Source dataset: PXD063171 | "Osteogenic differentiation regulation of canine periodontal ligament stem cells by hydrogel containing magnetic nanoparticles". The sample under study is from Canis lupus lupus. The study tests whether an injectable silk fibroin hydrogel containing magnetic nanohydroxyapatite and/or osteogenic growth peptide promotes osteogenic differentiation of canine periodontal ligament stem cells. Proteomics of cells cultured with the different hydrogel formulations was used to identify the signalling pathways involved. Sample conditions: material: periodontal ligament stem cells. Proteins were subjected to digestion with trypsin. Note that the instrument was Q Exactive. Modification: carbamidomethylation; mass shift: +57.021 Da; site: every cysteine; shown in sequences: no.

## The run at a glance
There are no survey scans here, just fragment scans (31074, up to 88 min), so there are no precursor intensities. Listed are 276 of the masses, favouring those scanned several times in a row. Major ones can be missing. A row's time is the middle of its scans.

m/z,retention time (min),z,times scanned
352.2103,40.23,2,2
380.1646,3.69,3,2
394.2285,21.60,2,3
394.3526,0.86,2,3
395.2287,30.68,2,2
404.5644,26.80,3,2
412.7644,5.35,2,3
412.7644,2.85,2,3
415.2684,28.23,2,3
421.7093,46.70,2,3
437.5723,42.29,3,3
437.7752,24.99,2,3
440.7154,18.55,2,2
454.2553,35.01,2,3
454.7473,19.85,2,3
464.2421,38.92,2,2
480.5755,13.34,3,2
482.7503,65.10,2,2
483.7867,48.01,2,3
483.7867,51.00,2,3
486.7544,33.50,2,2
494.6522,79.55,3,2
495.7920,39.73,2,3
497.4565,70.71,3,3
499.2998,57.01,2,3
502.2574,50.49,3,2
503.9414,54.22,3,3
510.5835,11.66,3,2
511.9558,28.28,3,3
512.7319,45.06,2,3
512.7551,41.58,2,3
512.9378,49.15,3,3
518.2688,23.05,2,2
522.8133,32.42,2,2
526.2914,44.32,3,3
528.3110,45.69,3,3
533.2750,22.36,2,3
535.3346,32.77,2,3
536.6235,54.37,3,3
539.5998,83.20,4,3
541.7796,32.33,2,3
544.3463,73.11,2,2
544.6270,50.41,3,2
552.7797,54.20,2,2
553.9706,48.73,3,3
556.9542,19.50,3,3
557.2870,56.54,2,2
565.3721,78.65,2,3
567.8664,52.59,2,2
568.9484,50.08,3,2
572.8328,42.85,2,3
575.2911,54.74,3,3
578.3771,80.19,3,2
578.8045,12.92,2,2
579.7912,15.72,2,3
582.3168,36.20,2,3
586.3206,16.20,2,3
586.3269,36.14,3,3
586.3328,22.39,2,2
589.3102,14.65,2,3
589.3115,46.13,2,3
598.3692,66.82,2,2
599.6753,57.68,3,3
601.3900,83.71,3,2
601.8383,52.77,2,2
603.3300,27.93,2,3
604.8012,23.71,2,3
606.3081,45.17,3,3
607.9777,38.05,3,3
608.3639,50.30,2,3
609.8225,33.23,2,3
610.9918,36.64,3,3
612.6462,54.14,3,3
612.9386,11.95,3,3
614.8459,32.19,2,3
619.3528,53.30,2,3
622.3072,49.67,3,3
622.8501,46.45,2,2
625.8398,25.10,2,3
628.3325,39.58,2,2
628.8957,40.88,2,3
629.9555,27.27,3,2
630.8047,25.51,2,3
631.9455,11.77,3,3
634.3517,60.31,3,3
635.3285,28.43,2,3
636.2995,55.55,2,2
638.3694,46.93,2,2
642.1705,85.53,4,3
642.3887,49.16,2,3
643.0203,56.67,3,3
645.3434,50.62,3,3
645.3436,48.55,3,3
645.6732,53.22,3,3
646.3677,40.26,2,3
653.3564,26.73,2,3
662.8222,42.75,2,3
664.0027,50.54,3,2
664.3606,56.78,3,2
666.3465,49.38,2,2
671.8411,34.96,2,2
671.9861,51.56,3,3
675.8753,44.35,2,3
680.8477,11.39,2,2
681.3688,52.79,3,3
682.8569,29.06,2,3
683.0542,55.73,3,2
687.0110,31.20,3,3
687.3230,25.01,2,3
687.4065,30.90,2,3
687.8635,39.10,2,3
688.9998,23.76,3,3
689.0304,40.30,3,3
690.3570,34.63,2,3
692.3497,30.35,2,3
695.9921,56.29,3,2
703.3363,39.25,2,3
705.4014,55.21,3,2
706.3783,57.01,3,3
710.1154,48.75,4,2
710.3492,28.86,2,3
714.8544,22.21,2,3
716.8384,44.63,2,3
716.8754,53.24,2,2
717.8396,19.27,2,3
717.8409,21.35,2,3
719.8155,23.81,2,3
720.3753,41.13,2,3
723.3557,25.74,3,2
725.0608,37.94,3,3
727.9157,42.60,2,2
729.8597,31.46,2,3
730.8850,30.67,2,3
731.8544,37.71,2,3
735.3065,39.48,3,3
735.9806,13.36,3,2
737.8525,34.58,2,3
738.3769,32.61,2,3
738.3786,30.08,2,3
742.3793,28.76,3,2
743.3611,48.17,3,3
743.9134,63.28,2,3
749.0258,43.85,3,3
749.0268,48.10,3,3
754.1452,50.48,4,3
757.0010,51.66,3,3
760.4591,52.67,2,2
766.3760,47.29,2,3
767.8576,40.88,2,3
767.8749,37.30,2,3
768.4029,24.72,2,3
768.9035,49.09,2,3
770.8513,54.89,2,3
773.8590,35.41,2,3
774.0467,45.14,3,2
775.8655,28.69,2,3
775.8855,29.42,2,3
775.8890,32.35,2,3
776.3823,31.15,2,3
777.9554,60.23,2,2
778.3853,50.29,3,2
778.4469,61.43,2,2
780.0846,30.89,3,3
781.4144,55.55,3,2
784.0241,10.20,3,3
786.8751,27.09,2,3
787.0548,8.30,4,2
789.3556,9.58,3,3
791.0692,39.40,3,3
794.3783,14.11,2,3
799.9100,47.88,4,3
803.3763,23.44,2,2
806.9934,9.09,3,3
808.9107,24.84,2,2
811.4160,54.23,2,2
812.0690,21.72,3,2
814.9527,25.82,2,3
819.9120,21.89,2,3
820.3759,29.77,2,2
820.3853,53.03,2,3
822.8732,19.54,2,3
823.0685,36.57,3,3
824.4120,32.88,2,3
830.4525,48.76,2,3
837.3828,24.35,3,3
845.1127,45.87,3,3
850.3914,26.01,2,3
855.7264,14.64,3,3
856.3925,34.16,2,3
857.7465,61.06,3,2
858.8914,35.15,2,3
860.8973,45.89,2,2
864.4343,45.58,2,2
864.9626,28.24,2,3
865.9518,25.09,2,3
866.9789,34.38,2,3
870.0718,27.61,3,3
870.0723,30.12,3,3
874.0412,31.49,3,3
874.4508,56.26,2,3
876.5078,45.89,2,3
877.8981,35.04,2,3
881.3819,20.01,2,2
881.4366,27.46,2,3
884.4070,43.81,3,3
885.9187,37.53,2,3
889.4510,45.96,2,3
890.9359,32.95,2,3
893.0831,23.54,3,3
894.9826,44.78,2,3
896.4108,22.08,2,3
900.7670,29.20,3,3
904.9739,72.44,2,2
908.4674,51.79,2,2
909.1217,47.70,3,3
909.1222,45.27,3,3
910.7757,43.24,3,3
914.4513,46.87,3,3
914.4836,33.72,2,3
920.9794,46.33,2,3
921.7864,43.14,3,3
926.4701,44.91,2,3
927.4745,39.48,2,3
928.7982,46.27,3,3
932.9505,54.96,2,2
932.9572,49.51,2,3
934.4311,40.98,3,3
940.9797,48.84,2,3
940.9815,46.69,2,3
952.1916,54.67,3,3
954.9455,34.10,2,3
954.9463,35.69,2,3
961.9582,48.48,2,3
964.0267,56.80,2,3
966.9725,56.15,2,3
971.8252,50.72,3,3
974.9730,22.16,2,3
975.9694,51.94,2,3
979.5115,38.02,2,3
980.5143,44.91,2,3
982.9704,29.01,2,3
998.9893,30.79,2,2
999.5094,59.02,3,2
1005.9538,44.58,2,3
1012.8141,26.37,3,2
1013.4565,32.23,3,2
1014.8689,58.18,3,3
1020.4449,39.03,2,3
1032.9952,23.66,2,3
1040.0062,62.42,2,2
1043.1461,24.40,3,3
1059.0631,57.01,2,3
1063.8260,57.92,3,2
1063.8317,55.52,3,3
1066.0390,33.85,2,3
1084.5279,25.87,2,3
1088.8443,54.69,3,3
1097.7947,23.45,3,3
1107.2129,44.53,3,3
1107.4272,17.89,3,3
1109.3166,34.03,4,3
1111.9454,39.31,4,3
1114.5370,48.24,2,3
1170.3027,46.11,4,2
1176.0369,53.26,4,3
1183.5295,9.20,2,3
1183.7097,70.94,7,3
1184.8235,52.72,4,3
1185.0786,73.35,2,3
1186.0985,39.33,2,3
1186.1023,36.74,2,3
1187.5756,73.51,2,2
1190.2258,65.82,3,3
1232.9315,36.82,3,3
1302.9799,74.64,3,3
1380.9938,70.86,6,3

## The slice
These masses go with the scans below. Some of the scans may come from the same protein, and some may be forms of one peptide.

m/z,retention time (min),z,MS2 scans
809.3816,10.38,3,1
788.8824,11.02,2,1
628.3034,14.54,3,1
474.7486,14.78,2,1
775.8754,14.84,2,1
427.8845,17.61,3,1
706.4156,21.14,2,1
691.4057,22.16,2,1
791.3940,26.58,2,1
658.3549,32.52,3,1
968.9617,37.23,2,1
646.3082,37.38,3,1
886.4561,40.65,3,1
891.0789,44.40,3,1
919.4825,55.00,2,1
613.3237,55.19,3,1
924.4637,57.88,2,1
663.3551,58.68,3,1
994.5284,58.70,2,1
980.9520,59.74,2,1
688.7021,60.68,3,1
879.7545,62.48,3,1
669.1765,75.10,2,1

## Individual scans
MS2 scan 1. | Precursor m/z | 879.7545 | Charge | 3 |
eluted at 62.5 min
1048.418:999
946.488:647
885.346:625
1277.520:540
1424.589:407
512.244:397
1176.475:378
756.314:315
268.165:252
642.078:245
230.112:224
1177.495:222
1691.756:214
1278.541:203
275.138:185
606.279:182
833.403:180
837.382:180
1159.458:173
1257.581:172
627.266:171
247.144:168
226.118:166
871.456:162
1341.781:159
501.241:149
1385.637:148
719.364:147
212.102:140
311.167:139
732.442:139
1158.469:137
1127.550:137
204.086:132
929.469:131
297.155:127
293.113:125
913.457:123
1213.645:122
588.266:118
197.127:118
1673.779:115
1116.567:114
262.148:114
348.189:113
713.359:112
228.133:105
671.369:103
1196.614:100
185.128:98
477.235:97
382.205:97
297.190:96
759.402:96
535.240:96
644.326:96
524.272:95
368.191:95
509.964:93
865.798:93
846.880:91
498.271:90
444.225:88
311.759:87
Hits:
* ALYEELNLPAVFTQYEEDSYSR 99%
From: Farnesyl pyrophosphate synthase (FDPS, A0A8C0PL88)
Annotated peaks: [(185.128, "b2"), (212.102, "int TQ-H2O"), (228.133, "int LN"), (230.112, "int TQ"), (247.144, "int VF"), (262.148, "y2"), (268.165, "int PAV"), (293.113, "int YE"), (348.189, "b3"), (477.235, "b4"), (512.244, "y4"), (535.240, "int LYEE"), (588.266, "b5-H2O"), (606.279, "b5"), (627.266, "y5"), (719.364, "b6"), (756.314, "y6"), (833.403, "b7"), (837.382, "y14-H2O(2+)"), (885.346, "y7"), (929.469, "b8-NH3"), (946.488, "b8"), (1048.418, "y8"), (1158.469, "y9-H2O"), (1159.458, "y9-NH3"), (1176.475, "y9"), (1196.614, "b11-NH3"), (1213.645, "b11"), (1277.520, "y10"), (1424.589, "y11"), (1691.756, "y14")]

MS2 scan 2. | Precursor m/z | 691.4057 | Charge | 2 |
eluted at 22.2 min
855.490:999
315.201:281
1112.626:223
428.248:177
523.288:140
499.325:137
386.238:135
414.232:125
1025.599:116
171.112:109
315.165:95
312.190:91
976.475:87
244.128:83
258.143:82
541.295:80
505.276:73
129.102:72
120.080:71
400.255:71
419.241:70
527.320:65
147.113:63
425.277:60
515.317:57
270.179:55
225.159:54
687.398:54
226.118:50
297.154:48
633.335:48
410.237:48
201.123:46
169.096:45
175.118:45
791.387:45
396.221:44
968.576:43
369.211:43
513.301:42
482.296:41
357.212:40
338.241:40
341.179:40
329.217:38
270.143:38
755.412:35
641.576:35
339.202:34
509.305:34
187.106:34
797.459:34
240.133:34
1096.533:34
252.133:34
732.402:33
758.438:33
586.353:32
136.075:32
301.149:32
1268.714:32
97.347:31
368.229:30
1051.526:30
Hits:
* LGVSGLPATASLPAK 99%
From: a variant or close relative of Solute carrier family 3 member 2 (SLC3A2, A0A8C0MLF6)
Annotated peaks: [(129.102, "y1-H2O"), (147.113, "y1"), (169.096, "int PA"), (171.112, "b2"), (187.106, "int VS"), (201.123, "y2-NH3"), (226.118, "int GVS-H2O"), (240.133, "int SGL-H2O"), (244.128, "int GVS"), (252.133, "int PAT-H2O"), (258.143, "int SGL"), (270.143, "int PAT"), (270.179, "b3"), (301.149, "int GVSG"), (315.201, "y3"), (329.217, "a4"), (339.202, "b4-H2O"), (341.179, "int PATA"), (357.212, "b4"), (369.211, "int ASLP"), (386.238, "a5"), (396.221, "b5-H2O"), (414.232, "b5"), (419.241, "y9-H2O(2+)"), (428.248, "y9(2+)"), (499.325, "a6"), (509.305, "b6-H2O"), (513.301, "y11(2+)"), (515.317, "y5"), (527.320, "b6"), (541.295, "int PATASL"), (586.353, "y6"), (687.398, "y7"), (758.438, "y8"), (855.490, "y9"), (968.576, "y10"), (1025.599, "y11"), (1112.626, "y12"), (1268.714, "y14")]

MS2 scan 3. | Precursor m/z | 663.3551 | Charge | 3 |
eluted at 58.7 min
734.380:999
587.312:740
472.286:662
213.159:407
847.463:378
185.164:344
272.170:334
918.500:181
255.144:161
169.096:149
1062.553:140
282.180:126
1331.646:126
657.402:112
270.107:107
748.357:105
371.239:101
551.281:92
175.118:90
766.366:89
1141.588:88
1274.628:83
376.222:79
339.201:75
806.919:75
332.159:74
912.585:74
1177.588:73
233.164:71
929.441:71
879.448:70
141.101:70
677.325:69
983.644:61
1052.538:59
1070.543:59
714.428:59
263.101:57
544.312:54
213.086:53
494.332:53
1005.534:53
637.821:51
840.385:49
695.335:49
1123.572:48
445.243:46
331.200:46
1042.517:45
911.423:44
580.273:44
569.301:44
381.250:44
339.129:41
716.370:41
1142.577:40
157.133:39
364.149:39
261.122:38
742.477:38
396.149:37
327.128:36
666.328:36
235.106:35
Hits:
* VLYPALGPDGSALFDTVPR 99%
From: Protocadherin gamma subfamily C, 5 (LOC478038, A0A8C0Q0C0)
Annotated peaks: [(141.101, "int PA-CO"), (169.096, "int PA"), (175.118, "y1"), (185.164, "a2"), (213.086, "int PD"), (213.159, "b2"), (235.106, "int FD-CO"), (255.144, "y2-NH3"), (261.122, "int YP"), (263.101, "int FD"), (270.107, "int GPD"), (272.170, "y2"), (282.180, "int PAL"), (327.128, "int GPDG"), (332.159, "int YPA"), (339.201, "int PALG"), (364.149, "int FDT"), (371.239, "y3"), (376.222, "b3"), (445.243, "int LYPA"), (472.286, "y4"), (544.312, "b5"), (551.281, "int PALGPD"), (569.301, "y5-H2O"), (587.312, "y5"), (637.821, "y12(2+)"), (657.402, "b6"), (666.328, "y13(2+)"), (716.370, "y6-H2O"), (734.380, "y6"), (806.919, "y16(2+)"), (847.463, "y7"), (879.448, "y17-H2O(2+)"), (918.500, "y8"), (1005.534, "y9"), (1052.538, "b11-H2O"), (1062.553, "y10"), (1070.543, "b11"), (1123.572, "b12-H2O"), (1141.588, "b12"), (1177.588, "y11"), (1274.628, "y12"), (1331.646, "y13")]

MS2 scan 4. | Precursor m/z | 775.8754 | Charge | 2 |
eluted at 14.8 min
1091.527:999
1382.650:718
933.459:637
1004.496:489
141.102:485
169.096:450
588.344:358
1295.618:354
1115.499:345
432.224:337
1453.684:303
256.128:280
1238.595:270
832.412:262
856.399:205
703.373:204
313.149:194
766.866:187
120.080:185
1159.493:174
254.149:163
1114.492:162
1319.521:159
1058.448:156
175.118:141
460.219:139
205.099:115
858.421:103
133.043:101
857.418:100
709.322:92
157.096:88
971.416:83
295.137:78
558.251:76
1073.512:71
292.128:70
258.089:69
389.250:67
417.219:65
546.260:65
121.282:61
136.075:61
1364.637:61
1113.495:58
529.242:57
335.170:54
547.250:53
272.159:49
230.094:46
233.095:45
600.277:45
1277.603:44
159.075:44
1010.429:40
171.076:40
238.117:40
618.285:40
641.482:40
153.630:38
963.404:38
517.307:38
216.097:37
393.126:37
Hits:
* PASGFSATEDAQTLR 99%
From: Annexin (ANXA4, A0A8C0P162)
Annotated peaks: [(120.080, "F immonium"), (141.102, "a2"), (159.075, "int AS"), (169.096, "b2"), (175.118, "y1"), (216.097, "int ASG"), (238.117, "b3-H2O"), (256.128, "b3"), (292.128, "int SGF"), (295.137, "b4-H2O"), (313.149, "b4"), (389.250, "y3"), (432.224, "a5"), (460.219, "b5"), (517.307, "y4"), (529.242, "b6-H2O"), (547.250, "b6"), (588.344, "y5"), (600.277, "b7-H2O"), (618.285, "b7"), (703.373, "y6"), (766.866, "parent-H2O(2+)"), (832.412, "y7"), (933.459, "y8"), (963.404, "b10"), (1004.496, "y9"), (1073.512, "y10-H2O"), (1091.527, "y10"), (1238.595, "y11"), (1277.603, "y12-H2O"), (1295.618, "y12"), (1364.637, "y13-H2O"), (1382.650, "y13"), (1453.684, "y14")]

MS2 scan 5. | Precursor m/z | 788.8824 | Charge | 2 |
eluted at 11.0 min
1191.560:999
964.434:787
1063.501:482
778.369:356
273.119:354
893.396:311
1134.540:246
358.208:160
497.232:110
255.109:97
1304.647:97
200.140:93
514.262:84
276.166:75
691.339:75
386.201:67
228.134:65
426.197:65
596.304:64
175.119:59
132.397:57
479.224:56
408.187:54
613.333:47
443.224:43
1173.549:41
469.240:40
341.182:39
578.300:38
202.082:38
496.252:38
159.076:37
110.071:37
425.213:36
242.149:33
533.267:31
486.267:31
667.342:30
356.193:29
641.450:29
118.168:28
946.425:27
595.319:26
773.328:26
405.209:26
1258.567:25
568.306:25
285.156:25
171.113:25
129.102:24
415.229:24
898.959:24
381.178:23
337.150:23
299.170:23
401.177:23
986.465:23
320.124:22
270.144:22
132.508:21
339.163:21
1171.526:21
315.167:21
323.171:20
Hits:
* ASNIGAVADSGTQETR 99%
From: Leucine zipper protein 1 (LUZP1, A0A8P0NFD4)
Annotated peaks: [(159.076, "b2"), (171.113, "int IG"), (175.119, "y1"), (200.140, "int NI-CO"), (202.082, "int SN"), (228.134, "int NI"), (242.149, "int IGA"), (255.109, "b3-H2O"), (273.119, "b3"), (276.166, "y2"), (285.156, "int NIG"), (299.170, "int GAVA"), (315.167, "int SNI"), (356.193, "int NIGA"), (358.208, "a4"), (386.201, "b4"), (405.209, "y3"), (415.229, "a5"), (425.213, "b5-H2O"), (426.197, "b5-NH3"), (443.224, "b5"), (486.267, "a6"), (496.252, "b6-H2O"), (497.232, "b6-NH3"), (514.262, "b6"), (533.267, "y4"), (595.319, "b7-H2O"), (596.304, "b7-NH3"), (613.333, "b7"), (667.342, "b8-NH3"), (691.339, "y6"), (778.369, "y7"), (893.396, "y8"), (946.425, "y9-H2O"), (964.434, "y9"), (1063.501, "y10"), (1134.540, "y11"), (1173.549, "y12-H2O"), (1191.560, "y12"), (1304.647, "y13")]

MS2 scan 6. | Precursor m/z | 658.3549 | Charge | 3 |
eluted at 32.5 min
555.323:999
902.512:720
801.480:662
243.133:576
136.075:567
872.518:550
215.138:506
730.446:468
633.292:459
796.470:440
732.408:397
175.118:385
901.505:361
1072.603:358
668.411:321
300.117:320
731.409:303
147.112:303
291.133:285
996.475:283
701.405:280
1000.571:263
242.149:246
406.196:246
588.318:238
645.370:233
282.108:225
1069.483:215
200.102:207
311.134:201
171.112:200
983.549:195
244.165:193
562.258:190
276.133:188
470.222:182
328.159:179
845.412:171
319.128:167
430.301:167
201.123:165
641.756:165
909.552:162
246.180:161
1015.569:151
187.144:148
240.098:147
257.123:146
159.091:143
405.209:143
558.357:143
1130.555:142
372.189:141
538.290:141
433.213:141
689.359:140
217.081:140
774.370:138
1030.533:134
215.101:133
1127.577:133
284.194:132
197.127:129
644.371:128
Hits:
* ELFQQQAQQAAATQLGLK 99%
From: Protoporphyrinogen oxidase (PPOX, A0A8C0SK32)
Annotated peaks: [(147.112, "y1"), (215.138, "a2"), (243.133, "b2"), (284.194, "int LGL"), (328.159, "int QQA"), (372.189, "b3-H2O"), (430.301, "y4"), (558.357, "y5"), (730.446, "y7"), (774.370, "b6"), (801.480, "y8"), (845.412, "b7"), (872.518, "y9"), (983.549, "y10-NH3"), (1000.571, "y10")]

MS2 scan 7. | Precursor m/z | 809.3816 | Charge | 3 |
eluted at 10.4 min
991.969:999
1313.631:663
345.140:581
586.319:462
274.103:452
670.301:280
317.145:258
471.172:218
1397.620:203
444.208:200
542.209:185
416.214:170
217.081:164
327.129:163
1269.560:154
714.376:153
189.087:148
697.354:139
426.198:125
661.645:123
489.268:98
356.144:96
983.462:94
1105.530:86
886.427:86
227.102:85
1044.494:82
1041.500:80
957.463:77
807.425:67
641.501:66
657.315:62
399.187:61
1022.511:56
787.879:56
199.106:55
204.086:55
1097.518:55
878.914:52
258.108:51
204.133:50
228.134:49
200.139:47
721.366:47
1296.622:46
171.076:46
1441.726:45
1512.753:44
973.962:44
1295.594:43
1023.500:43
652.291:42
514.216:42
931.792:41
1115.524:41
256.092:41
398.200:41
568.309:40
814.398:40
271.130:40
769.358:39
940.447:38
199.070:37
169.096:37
Hits: no reliable match

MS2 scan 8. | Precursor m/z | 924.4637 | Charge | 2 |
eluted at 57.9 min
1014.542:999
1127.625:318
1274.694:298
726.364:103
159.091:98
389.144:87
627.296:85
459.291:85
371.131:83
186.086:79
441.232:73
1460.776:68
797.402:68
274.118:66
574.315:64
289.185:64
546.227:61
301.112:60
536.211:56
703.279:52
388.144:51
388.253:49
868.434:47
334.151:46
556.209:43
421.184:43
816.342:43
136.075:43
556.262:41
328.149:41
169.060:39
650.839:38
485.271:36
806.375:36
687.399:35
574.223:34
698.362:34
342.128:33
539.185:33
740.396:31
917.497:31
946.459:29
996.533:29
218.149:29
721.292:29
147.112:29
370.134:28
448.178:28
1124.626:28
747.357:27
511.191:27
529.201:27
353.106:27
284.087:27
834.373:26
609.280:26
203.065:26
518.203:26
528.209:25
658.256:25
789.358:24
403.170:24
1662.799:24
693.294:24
Hits:
* GQDSWFLPTEIDAVAAK 99%
From: Solute carrier family 3 member 2 (SLC3A2, A0A8C0MLF6)
Annotated peaks: [(147.112, "y1"), (159.091, "W immonium"), (169.060, "b2-NH3"), (186.086, "b2"), (203.065, "int DS"), (218.149, "y2"), (274.118, "int SW"), (284.087, "b3-NH3"), (289.185, "y3"), (301.112, "b3"), (328.149, "int PTE"), (334.151, "int WF"), (370.134, "b4-H2O"), (371.131, "int DSW-H2O"), (388.144, "b4"), (388.253, "y4"), (389.144, "int DSW"), (421.184, "int SWF"), (441.232, "int LPTE"), (459.291, "y5"), (536.211, "int DSWF"), (546.227, "a5"), (556.209, "b5-H2O"), (556.262, "int PTEID"), (574.223, "b5"), (574.315, "y6"), (627.296, "int PTEIDA"), (687.399, "y7"), (693.294, "a6"), (703.279, "b6-H2O"), (721.292, "b6"), (806.375, "a7"), (834.373, "b7"), (917.497, "y9"), (996.533, "y10-H2O"), (1014.542, "y10"), (1127.625, "y11"), (1274.694, "y12"), (1460.776, "y13")]

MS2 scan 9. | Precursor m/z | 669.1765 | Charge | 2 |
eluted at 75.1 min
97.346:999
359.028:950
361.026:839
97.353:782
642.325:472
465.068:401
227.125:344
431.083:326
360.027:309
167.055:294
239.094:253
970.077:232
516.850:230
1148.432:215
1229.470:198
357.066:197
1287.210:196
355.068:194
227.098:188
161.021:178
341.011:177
Hits: unassigned

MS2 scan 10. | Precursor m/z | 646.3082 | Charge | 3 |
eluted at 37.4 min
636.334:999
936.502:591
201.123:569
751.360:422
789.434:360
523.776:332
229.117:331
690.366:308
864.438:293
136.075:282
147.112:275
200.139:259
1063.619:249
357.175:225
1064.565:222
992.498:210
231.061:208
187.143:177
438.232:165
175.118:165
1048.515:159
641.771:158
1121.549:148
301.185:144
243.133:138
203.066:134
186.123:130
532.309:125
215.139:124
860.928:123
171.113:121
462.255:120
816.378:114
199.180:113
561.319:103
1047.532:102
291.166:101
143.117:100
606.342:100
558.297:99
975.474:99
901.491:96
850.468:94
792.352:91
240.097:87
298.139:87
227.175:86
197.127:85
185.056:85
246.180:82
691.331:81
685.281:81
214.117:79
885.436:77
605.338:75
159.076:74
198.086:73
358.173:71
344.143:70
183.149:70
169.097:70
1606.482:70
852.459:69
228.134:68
Hits:
* DDLSGTNLEQIDPTFGSK 99%
From: Solute carrier family 3 member 2 (SLC3A2, A0A8C0MLF6)
Annotated peaks: [(147.112, "y1"), (203.066, "a2"), (231.061, "b2"), (291.166, "y3"), (344.143, "b3"), (438.232, "y4"), (636.334, "y6"), (685.281, "b7-H2O"), (751.360, "y7"), (816.378, "b8"), (864.438, "y8"), (975.474, "y9-NH3"), (992.498, "y9"), (1121.549, "y10")]
Likely co-fragmented peptide: DLQFVEVTDVK, charge 2, m/z 646.84; its peaks: b2 229.117, y2 246.180, b3 357.175, y4 462.255, y5 561.319, y6 690.366, y7 789.434, y8 936.502, y9 1064.565

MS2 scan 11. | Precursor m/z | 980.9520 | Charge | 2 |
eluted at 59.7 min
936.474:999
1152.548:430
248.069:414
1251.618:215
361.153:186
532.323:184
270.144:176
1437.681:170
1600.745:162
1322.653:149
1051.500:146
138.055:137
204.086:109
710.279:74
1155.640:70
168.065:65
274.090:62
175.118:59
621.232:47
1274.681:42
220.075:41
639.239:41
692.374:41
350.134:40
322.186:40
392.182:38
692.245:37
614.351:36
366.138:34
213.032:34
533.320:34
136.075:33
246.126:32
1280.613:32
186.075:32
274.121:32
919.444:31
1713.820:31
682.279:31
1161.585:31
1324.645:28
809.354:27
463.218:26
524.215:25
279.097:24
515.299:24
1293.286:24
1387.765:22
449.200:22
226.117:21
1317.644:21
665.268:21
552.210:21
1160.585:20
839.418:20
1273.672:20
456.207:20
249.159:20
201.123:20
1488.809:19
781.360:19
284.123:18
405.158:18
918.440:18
Hits:
* SCIYDAVTDPFCPIFR 99%
From: P2X purinoceptor (P2RX4, A0A8C0PER1)
Annotated peaks: [(136.075, "Y immonium"), (175.118, "y1"), (201.123, "int VT"), (220.075, "a2"), (246.126, "int CI-CO"), (248.069, "b2"), (274.121, "int CI"), (279.097, "int YD"), (322.186, "y2"), (350.134, "int YDA"), (361.153, "b3"), (392.182, "int IYD"), (405.158, "int PFC"), (449.200, "int YDAV"), (463.218, "int IYDA"), (515.299, "y4-NH3"), (524.215, "b4"), (532.323, "y4"), (552.210, "int CIYD"), (621.232, "b5-H2O"), (639.239, "b5"), (710.279, "b6"), (809.354, "b7"), (839.418, "y6"), (919.444, "y7-NH3"), (936.474, "y7"), (1051.500, "y8"), (1152.548, "y9"), (1251.618, "y10"), (1322.653, "y11"), (1437.681, "y12"), (1600.745, "y13"), (1713.820, "y14")]

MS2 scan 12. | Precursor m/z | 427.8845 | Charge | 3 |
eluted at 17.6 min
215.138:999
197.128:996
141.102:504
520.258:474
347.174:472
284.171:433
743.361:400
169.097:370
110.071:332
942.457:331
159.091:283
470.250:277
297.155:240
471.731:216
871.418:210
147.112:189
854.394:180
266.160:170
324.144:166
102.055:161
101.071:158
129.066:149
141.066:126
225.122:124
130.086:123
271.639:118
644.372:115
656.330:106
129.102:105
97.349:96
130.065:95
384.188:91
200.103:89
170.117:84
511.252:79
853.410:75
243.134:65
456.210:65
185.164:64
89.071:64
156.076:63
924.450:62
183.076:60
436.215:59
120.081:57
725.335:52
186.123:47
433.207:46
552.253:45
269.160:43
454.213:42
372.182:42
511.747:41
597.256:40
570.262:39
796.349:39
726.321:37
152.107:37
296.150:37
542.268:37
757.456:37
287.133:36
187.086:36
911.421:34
Hits:
* ELPAQSWWHK 99%
From: Solute carrier family 3 member 2 (SLC3A2, A0A8C0MLF6)
Annotated peaks: [(101.071, "Q immonium"), (102.055, "a1"), (110.071, "H immonium"), (129.102, "y1-H2O"), (130.086, "y1-NH3"), (141.102, "int PA-CO"), (147.112, "y1"), (159.091, "W immonium"), (169.097, "int PA"), (200.103, "int AQ"), (215.138, "a2"), (225.122, "b2-H2O"), (243.134, "b2"), (266.160, "y2-H2O"), (284.171, "y2"), (287.133, "int AQS"), (296.150, "int WH-CO"), (297.155, "int PAQ"), (324.144, "int WH"), (347.174, "y8(3+)"), (372.182, "y5(2+)"), (384.188, "int PAQS"), (436.215, "y6(2+)"), (470.250, "y3"), (471.731, "y7(2+)"), (511.252, "y8-H2O(2+)"), (511.747, "y8-NH3(2+)"), (520.258, "y8(2+)"), (570.262, "int PAQSW"), (597.256, "int SWWH"), (656.330, "y4"), (743.361, "y5"), (853.410, "y6-H2O"), (854.394, "y6-NH3"), (871.418, "y6"), (924.450, "y7-H2O"), (942.457, "y7")]

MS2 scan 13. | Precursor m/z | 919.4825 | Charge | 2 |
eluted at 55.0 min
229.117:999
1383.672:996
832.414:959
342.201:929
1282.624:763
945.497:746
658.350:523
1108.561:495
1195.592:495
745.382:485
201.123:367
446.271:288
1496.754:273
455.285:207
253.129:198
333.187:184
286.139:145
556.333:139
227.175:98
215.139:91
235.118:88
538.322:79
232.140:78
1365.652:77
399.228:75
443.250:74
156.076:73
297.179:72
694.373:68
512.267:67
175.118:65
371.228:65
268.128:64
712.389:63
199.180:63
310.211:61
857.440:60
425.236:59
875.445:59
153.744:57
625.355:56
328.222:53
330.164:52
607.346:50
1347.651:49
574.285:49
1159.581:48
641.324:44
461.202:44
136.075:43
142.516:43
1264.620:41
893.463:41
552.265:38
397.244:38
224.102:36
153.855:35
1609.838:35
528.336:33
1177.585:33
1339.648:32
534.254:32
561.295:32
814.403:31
Hits:
* DLLLTSSYLSSPDITGR 99%
From: Solute carrier family 3 member 2 (SLC3A2, A0A8C0MLF6)
Annotated peaks: [(136.075, "Y immonium"), (175.118, "y1"), (199.180, "int LL-CO"), (201.123, "a2"), (215.139, "int LT"), (227.175, "int LL"), (229.117, "b2"), (232.140, "y2"), (310.211, "int LLT-H2O"), (328.222, "int LLT"), (330.164, "int DIT"), (333.187, "y3"), (342.201, "b3"), (446.271, "y4"), (455.285, "b4"), (528.336, "a5"), (538.322, "b5-H2O"), (556.333, "b5"), (561.295, "y5"), (625.355, "b6-H2O"), (641.324, "y6-NH3"), (658.350, "y6"), (712.389, "b7-H2O"), (745.382, "y7"), (814.403, "y8-H2O"), (832.414, "y8"), (875.445, "b8-H2O"), (893.463, "b8"), (945.497, "y9"), (1108.561, "y10"), (1177.585, "y11-H2O"), (1195.592, "y11"), (1264.620, "y12-H2O"), (1282.624, "y12"), (1365.652, "y13-H2O"), (1383.672, "y13"), (1496.754, "y14"), (1609.838, "y15")]

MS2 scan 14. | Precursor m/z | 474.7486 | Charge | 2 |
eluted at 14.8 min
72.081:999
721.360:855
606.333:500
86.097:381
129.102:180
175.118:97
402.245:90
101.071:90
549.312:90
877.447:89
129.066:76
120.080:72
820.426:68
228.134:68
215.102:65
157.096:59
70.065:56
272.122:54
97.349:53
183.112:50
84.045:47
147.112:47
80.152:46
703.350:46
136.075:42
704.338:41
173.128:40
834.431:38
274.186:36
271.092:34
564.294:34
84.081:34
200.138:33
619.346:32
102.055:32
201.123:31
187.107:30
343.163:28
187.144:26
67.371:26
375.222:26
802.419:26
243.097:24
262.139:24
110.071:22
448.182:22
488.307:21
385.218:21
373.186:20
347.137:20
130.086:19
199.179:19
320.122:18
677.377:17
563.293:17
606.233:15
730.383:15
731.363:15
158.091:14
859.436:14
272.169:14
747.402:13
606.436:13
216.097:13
Hits:
* AGVDGFQVR 99%
From: Solute carrier family 3 member 2 (SLC3A2, A0A8C0MLF6)
Annotated peaks: [(72.081, "V immonium"), (84.045, "Q-NH3 immonium"), (101.071, "a2"), (120.080, "F immonium"), (129.066, "b2"), (129.102, "int GV-CO"), (157.096, "int GV"), (158.091, "y1-NH3"), (175.118, "y1"), (187.107, "int VD-CO"), (200.138, "a3"), (215.102, "int VD"), (228.134, "b3"), (272.122, "int GVD"), (274.186, "y2"), (320.122, "int DGF"), (343.163, "b4"), (385.218, "y3-NH3"), (402.245, "y3"), (448.182, "int DGFQ"), (549.312, "y4"), (606.333, "y5"), (703.350, "y6-H2O"), (704.338, "y6-NH3"), (721.360, "y6"), (802.419, "y7-H2O"), (820.426, "y7"), (859.436, "y8-H2O"), (877.447, "y8")]

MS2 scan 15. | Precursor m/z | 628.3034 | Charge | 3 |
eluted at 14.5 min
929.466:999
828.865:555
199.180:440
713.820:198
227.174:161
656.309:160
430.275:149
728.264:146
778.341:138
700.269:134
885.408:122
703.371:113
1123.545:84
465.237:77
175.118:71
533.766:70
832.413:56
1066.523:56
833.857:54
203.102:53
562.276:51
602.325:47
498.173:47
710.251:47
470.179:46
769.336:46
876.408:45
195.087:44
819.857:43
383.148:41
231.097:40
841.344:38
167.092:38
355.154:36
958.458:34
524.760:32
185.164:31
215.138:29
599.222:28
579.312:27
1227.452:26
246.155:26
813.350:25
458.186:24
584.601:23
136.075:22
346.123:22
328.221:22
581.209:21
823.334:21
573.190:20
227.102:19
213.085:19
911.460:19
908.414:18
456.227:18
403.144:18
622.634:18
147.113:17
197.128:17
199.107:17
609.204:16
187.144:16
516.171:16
Hits:
* ILTEDGMGHPETGDAIAR 99%
From: Farnesyl pyrophosphate synthase (FDPS, A0A8C0PL88)
Annotated peaks: [(167.092, "int GH-CO"), (175.118, "y1"), (187.144, "int LT-CO"), (195.087, "int GH"), (197.128, "int LT-H2O"), (199.107, "int PE-CO"), (199.180, "a2"), (203.102, "int TE-CO"), (213.085, "int TE-H2O"), (215.138, "int LT"), (227.102, "int PE"), (227.174, "b2"), (231.097, "int TE"), (246.155, "y2"), (328.221, "b3"), (346.123, "int TED"), (383.148, "int GMGH"), (403.144, "int TEDG"), (430.275, "y4"), (456.227, "y9-H2O(2+)"), (465.237, "y9(2+)"), (524.760, "y10-H2O(2+)"), (533.766, "y10(2+)"), (562.276, "y11(2+)"), (602.325, "y6"), (656.309, "y13(2+)"), (703.371, "y7"), (713.820, "y14(2+)"), (769.336, "y15-H2O(2+)"), (778.341, "y15(2+)"), (819.857, "y16-H2O(2+)"), (828.865, "y16(2+)"), (832.413, "y8"), (876.408, "y17-H2O(2+)"), (885.408, "y17(2+)"), (911.460, "y9-H2O"), (929.466, "y9"), (1066.523, "y10"), (1123.545, "y11")]

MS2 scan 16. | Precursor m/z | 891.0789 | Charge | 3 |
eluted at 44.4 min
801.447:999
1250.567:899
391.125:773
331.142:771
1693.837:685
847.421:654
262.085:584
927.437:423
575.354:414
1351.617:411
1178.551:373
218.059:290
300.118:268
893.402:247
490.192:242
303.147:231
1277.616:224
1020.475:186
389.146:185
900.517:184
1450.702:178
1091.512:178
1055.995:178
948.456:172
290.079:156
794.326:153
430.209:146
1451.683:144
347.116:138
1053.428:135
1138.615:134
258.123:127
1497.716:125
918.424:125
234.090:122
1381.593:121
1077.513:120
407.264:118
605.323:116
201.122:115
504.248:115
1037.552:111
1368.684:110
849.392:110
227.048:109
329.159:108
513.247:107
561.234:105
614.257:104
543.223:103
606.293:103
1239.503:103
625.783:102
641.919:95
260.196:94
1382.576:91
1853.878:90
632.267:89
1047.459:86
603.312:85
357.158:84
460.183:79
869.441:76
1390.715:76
Hits:
* TCEVAAWCPVEDDTHVPEPAFLK 99%
From: P2X purinoceptor (P2RX4, A0A8C0PER1)
Annotated peaks: [(234.090, "a2"), (258.123, "int AW"), (260.196, "y2"), (262.085, "b2"), (290.079, "int CE"), (329.159, "int AAW"), (347.116, "int WC"), (357.158, "int CPV"), (389.146, "int CEV"), (391.125, "b3"), (407.264, "y3"), (460.183, "int CEVA"), (490.192, "b4"), (543.223, "b5-H2O"), (561.234, "b5"), (575.354, "y5"), (614.257, "b6-H2O"), (632.267, "b6"), (801.447, "y7"), (847.421, "y15(2+)"), (900.517, "y8"), (918.424, "y16-H2O(2+)"), (927.437, "y16(2+)"), (1020.475, "y17(2+)"), (1055.995, "y18(2+)"), (1091.512, "y19(2+)"), (1138.615, "y10"), (1368.684, "y12"), (1497.716, "y13"), (1693.837, "y15"), (1853.878, "y16")]

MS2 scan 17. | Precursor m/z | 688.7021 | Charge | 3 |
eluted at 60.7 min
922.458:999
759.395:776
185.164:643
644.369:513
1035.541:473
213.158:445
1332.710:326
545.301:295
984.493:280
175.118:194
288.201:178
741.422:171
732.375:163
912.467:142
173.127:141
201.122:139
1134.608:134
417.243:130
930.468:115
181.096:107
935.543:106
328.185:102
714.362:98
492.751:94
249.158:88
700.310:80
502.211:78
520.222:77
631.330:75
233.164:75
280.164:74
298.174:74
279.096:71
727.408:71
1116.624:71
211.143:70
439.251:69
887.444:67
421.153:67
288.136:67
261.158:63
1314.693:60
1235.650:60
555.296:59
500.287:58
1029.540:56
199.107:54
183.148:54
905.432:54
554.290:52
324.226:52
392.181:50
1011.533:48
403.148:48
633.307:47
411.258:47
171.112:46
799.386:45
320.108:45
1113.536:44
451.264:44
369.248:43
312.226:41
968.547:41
Hits:
* VIVGMMTPTVLYDVQELR 99%
From: Annexin (ANXA4, A0A8C0P162)
Annotated peaks: [(171.112, "int TP-CO"), (173.127, "int TV-CO"), (175.118, "y1"), (181.096, "int TP-H2O"), (185.164, "a2"), (199.107, "int TP"), (201.122, "int TV"), (213.158, "b2"), (279.096, "int YD"), (280.164, "int PTV-H2O"), (288.136, "int VGM"), (288.201, "y2"), (298.174, "int PTV"), (312.226, "b3"), (320.108, "int GMM"), (369.248, "b4"), (392.181, "int LYD"), (411.258, "int PTVL"), (417.243, "y3"), (421.153, "int GMMT"), (500.287, "b5"), (545.301, "y4"), (631.330, "b6"), (644.369, "y5"), (714.362, "b7-H2O"), (732.375, "b7"), (759.395, "y6"), (905.432, "y7-NH3"), (912.467, "b9-H2O"), (922.458, "y7"), (930.468, "b9"), (1011.533, "b10-H2O"), (1029.540, "b10"), (1035.541, "y8"), (1134.608, "y9"), (1235.650, "y10"), (1314.693, "y11-H2O"), (1332.710, "y11")]

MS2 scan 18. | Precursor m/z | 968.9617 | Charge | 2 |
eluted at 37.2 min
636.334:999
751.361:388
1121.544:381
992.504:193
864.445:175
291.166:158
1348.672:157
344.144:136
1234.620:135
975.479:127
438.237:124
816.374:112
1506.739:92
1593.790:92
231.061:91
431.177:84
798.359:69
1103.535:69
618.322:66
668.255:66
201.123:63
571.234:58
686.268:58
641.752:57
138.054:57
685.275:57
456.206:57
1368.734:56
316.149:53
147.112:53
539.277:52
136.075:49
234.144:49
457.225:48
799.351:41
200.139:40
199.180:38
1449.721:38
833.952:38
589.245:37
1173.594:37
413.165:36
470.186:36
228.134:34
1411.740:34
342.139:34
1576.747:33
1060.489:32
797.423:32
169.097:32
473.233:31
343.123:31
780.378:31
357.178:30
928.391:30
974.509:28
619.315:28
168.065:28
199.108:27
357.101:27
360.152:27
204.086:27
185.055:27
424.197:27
Same neutral mass as scan 10, in a different charge state and at about the same time. Recurring here: that scan's y1, y3, y4, y6, y7, y8, y9 and y10.
Hits:
* DDLSGTNLEQIDPTFGSK 99%
From: Solute carrier family 3 member 2 (SLC3A2, A0A8C0MLF6)
Annotated peaks: [(147.112, "y1"), (199.108, "int PT"), (200.139, "int NL-CO"), (201.123, "int LS"), (228.134, "int NL"), (231.061, "b2"), (234.144, "y2"), (291.166, "y3"), (316.149, "a3"), (344.144, "b3"), (357.178, "int NLE"), (360.152, "int SGTN"), (413.165, "b4-H2O"), (431.177, "b4"), (438.237, "y4"), (470.186, "b5-H2O"), (539.277, "y5"), (571.234, "b6-H2O"), (589.245, "b6"), (618.322, "y6-H2O"), (636.334, "y6"), (685.275, "b7-H2O"), (686.268, "b7-NH3"), (751.361, "y7"), (798.359, "b8-H2O"), (799.351, "b8-NH3"), (816.374, "b8"), (864.445, "y8"), (928.391, "b9-NH3"), (975.479, "y9-NH3"), (992.504, "y9"), (1103.535, "y10-H2O"), (1121.544, "y10"), (1234.620, "y11"), (1348.672, "y12"), (1449.721, "y13"), (1506.739, "y14"), (1576.747, "y15-NH3")]

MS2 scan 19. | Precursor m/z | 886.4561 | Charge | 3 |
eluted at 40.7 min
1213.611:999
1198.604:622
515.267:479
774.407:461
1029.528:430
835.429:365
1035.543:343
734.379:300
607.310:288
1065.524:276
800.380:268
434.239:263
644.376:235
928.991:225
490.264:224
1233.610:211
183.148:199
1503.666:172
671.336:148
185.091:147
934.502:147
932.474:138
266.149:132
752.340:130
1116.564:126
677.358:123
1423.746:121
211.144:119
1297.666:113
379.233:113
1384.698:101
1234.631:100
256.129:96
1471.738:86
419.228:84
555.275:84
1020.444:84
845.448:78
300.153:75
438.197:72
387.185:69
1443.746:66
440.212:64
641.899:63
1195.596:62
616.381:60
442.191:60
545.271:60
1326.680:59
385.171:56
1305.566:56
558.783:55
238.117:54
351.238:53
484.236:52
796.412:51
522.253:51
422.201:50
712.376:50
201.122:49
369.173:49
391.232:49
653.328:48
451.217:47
Hits:
* EPPLAYEPPAPAPLPSPSAPSLQSSR via the M+1 peak 90%
From: Secretory carrier-associated membrane protein (SCAMP3, A0A8C0PGT5)
Annotated peaks: [(183.148, "int PL-CO"), (185.091, "int PS"), (201.122, "int SL"), (211.144, "int PL"), (238.117, "int PSA-H2O"), (256.129, "int PSA"), (266.149, "int PPA"), (369.173, "int PSPS"), (379.233, "int PPLA"), (419.228, "b4-H2O"), (434.239, "int PPAPA"), (440.212, "int PSPSA"), (490.264, "b5-H2O"), (515.267, "y10(2+)"), (558.783, "y11(2+)"), (607.310, "y12(2+)"), (653.328, "b6-H2O"), (671.336, "b6"), (677.358, "y6"), (712.376, "y14(2+)"), (774.407, "y7"), (800.380, "b7"), (845.448, "y8"), (928.991, "y19(2+)"), (932.474, "y9"), (1029.528, "y10"), (1065.524, "b10"), (1116.564, "y11"), (1195.596, "y12-H2O"), (1213.611, "y12"), (1233.610, "b12"), (1423.746, "y14"), (1443.746, "b14")]

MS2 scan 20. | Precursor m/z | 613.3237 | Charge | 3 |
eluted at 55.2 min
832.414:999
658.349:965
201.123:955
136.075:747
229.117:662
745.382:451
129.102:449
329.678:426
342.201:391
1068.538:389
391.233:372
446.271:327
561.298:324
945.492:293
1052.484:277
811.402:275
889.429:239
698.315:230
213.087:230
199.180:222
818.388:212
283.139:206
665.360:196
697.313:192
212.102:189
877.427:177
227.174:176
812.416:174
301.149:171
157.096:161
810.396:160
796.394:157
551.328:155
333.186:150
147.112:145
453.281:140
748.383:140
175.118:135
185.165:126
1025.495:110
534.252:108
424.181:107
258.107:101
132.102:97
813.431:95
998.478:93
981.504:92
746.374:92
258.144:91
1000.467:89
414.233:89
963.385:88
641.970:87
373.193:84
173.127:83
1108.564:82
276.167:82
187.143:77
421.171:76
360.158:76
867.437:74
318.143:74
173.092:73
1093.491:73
Same neutral mass as scan 13, in a different charge state and at about the same time. Recurring here: scan 13's y3, y4, y5, y6, y7, y8, y9 and y10.
Hits:
* DLLLTSSYLSSPDITGR 99%
From: Solute carrier family 3 member 2 (SLC3A2, A0A8C0MLF6)
Annotated peaks: [(136.075, "Y immonium"), (175.118, "y1"), (199.180, "int LL-CO"), (201.123, "a2"), (213.087, "int PD"), (227.174, "int LL"), (229.117, "b2"), (329.678, "y6(2+)"), (333.186, "y3"), (342.201, "b3"), (373.193, "y7(2+)"), (446.271, "y4"), (561.298, "y5"), (658.349, "y6"), (745.382, "y7"), (832.414, "y8"), (945.492, "y9"), (1108.564, "y10")]
Likely co-fragmented peptide: KIPNPDFFEDLEPFK, charge 3, m/z 612.65; its peaks: y1 147.112, y3 391.233, b4 453.281, b6 665.360, y6 748.383, y7 877.427

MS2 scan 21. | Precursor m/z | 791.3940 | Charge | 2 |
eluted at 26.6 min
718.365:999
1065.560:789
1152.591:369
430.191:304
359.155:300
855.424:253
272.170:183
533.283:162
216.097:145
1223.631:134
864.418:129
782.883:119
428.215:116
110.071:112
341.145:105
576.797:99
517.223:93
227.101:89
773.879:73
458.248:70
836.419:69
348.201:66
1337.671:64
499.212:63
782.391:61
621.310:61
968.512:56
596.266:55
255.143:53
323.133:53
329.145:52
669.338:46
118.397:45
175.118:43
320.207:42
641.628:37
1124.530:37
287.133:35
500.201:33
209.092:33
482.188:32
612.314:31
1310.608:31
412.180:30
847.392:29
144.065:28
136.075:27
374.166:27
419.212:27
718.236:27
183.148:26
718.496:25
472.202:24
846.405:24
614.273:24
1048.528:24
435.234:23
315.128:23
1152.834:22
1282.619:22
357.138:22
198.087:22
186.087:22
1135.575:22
Hits:
* (ac)-TTNASPLHPYWPR 99%
From: EBP cholestenol delta-isomerase (EBP, A0A8I3QAZ6)
Annotated peaks: [(110.071, "H immonium"), (136.075, "Y immonium"), (144.065, "b1"), (175.118, "y1"), (186.087, "int NA"), (198.087, "int TN-H2O"), (216.097, "int TN"), (227.101, "b2-H2O"), (255.143, "y2-NH3"), (272.170, "y2"), (287.133, "int TNA"), (341.145, "b3-H2O"), (348.201, "int PLH"), (359.155, "b3"), (374.166, "int TNAS"), (412.180, "b4-H2O"), (428.215, "y6(2+)"), (430.191, "b4"), (435.234, "int SPLH"), (458.248, "y3"), (499.212, "b5-H2O"), (500.201, "b5-NH3"), (517.223, "b5"), (533.283, "y8(2+)"), (576.797, "y9(2+)"), (596.266, "b6-H2O"), (612.314, "y10(2+)"), (614.273, "b6"), (621.310, "y4"), (669.338, "y11(2+)"), (718.365, "y5"), (782.391, "parent-H2O(2+)"), (782.883, "parent-NH3(2+)"), (836.419, "a8"), (846.405, "b8-H2O"), (847.392, "b8-NH3"), (855.424, "y6"), (864.418, "b8"), (968.512, "y7"), (1048.528, "y8-NH3"), (1065.560, "y8"), (1124.530, "b10"), (1152.591, "y9"), (1223.631, "y10"), (1282.619, "a11"), (1310.608, "b11"), (1337.671, "y11")]

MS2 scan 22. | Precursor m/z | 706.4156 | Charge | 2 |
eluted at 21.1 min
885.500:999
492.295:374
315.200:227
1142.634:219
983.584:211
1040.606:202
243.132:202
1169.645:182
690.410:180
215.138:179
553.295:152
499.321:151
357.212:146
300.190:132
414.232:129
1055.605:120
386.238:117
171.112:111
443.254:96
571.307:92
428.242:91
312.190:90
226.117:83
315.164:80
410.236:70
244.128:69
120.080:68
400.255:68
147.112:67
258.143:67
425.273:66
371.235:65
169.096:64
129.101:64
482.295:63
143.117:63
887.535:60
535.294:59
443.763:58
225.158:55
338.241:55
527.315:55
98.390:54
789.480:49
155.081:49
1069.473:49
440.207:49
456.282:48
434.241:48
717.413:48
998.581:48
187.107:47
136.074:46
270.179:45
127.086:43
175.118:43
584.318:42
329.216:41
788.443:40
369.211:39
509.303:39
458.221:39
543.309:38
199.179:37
Hits:
* LGVSGLPATTSLPAK 90%
From: Solute carrier family 3 member 2 (SLC3A2, A0A8C0MLF6)
Annotated peaks: [(129.101, "y1-H2O"), (143.117, "a2"), (147.112, "y1"), (171.112, "b2"), (226.117, "int GVS-H2O"), (244.128, "int GVS"), (258.143, "int SGL"), (270.179, "b3"), (315.200, "y3"), (329.216, "a4"), (357.212, "b4"), (369.211, "int SLPA"), (386.238, "a5"), (414.232, "b5"), (443.254, "y9(2+)"), (458.221, "int PATTS"), (499.321, "a6"), (509.303, "b6-H2O"), (527.315, "b6"), (571.307, "int PATTSL"), (717.413, "y7"), (788.443, "y8"), (885.500, "y9"), (998.581, "y10"), (1055.605, "y11"), (1142.634, "y12")]

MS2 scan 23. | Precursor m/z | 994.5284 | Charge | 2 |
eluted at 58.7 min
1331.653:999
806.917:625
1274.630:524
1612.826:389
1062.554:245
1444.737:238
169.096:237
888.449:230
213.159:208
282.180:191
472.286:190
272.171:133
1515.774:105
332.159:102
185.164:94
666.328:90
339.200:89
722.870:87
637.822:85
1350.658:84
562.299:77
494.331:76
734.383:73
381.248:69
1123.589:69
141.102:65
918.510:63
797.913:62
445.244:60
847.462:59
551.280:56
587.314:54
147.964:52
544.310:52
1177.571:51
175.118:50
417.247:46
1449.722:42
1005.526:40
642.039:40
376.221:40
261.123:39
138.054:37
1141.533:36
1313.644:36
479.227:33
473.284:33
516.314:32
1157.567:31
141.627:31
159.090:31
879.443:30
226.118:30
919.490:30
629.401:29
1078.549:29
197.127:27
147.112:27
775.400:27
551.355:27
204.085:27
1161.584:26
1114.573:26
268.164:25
The same neutral mass as scan 3, at another charge and at about the same time. Recurring here: scan 3's y9, y10, y11, y12, y12(2+), y13, y13(2+) and y16(2+).
Hits:
* VLYPALGPDGSALFDTVPR 99%
From: Protocadherin gamma subfamily C, 5 (LOC478038, A0A8C0Q0C0)
Annotated peaks: [(141.102, "int PA-CO"), (169.096, "int PA"), (175.118, "y1"), (185.164, "a2"), (197.127, "int VP"), (213.159, "b2"), (261.123, "int YP"), (268.164, "int LGP"), (272.171, "y2"), (282.180, "int PAL"), (332.159, "int YPA"), (339.200, "int PALG"), (376.221, "b3"), (445.244, "int LYPA"), (472.286, "y4"), (516.314, "a5"), (544.310, "b5"), (551.280, "int PALGPD"), (587.314, "y5"), (637.822, "y12(2+)"), (666.328, "y13(2+)"), (722.870, "y14(2+)"), (734.383, "y6"), (797.913, "y16-H2O(2+)"), (806.917, "y16(2+)"), (847.462, "y7"), (879.443, "y17-H2O(2+)"), (888.449, "y17(2+)"), (1005.526, "y9"), (1062.554, "y10"), (1177.571, "y11"), (1274.630, "y12"), (1313.644, "y13-H2O"), (1331.653, "y13"), (1444.737, "y14"), (1515.774, "y15"), (1612.826, "y16")]

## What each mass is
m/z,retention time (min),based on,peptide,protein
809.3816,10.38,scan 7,unknown,-
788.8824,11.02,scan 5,ASNIGAVADSGTQETR,LUZP1
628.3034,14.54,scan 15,ILTEDGMGHPETGDAIAR,FDPS
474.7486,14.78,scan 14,AGVDGFQVR,SLC3A2
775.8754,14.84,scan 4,PASGFSATEDAQTLR,ANXA4
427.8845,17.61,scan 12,ELPAQSWWHK,SLC3A2
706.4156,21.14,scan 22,LGVSGLPATTSLPAK,SLC3A2
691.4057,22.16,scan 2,LGVSGLPATASLPAK,a variant or close relative of SLC3A2
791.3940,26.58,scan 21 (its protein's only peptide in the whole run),(ac)-TTNASPLHPYWPR,EBP (rests on one peptide)
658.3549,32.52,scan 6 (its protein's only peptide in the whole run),ELFQQQAQQAAATQLGLK,PPOX (rests on one peptide)
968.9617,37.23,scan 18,DDLSGTNLEQIDPTFGSK,SLC3A2
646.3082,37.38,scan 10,DDLSGTNLEQIDPTFGSK,SLC3A2
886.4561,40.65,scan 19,EPPLAYEPPAPAPLPSPSAPSLQSSR via the M+1 peak,SCAMP3
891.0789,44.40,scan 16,TCEVAAWCPVEDDTHVPEPAFLK,P2RX4
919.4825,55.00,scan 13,DLLLTSSYLSSPDITGR,SLC3A2
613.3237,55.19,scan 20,DLLLTSSYLSSPDITGR,SLC3A2
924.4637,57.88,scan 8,GQDSWFLPTEIDAVAAK,SLC3A2
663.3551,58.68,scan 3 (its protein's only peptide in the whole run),VLYPALGPDGSALFDTVPR,"Protocadherin gamma subfamily C, 5 (A0A8C0Q0C0) (rests on one peptide)"
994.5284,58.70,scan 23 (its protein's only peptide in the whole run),VLYPALGPDGSALFDTVPR,"Protocadherin gamma subfamily C, 5 (A0A8C0Q0C0) (rests on one peptide)"
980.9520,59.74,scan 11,SCIYDAVTDPFCPIFR,P2RX4
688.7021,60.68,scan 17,VIVGMMTPTVLYDVQELR,ANXA4
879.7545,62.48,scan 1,ALYEELNLPAVFTQYEEDSYSR,FDPS
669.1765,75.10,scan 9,unknown,-

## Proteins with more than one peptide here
- Scans 1 and 15: 2 peptides of Farnesyl pyrophosphate synthase (FDPS, A0A8C0PL88). These scans cover residues 94-111 and 370-391 of its 420 residues.
- Scans 2, 8, 10, 12, 13, 14, 18, 20 and 22: 7 peptides of Solute carrier family 3 member 2 (SLC3A2, A0A8C0MLF6) or of its close relatives.
- Scans 4 and 17: 2 peptides of Annexin (ANXA4, A0A8C0P162). These scans cover residues 10-24 and 79-96 of its 363 residues.
- Scans 11 and 16: 2 peptides of P2X purinoceptor (P2RX4, A0A8C0PER1). These scans cover residues 158-180 and 216-231 of its 388 residues.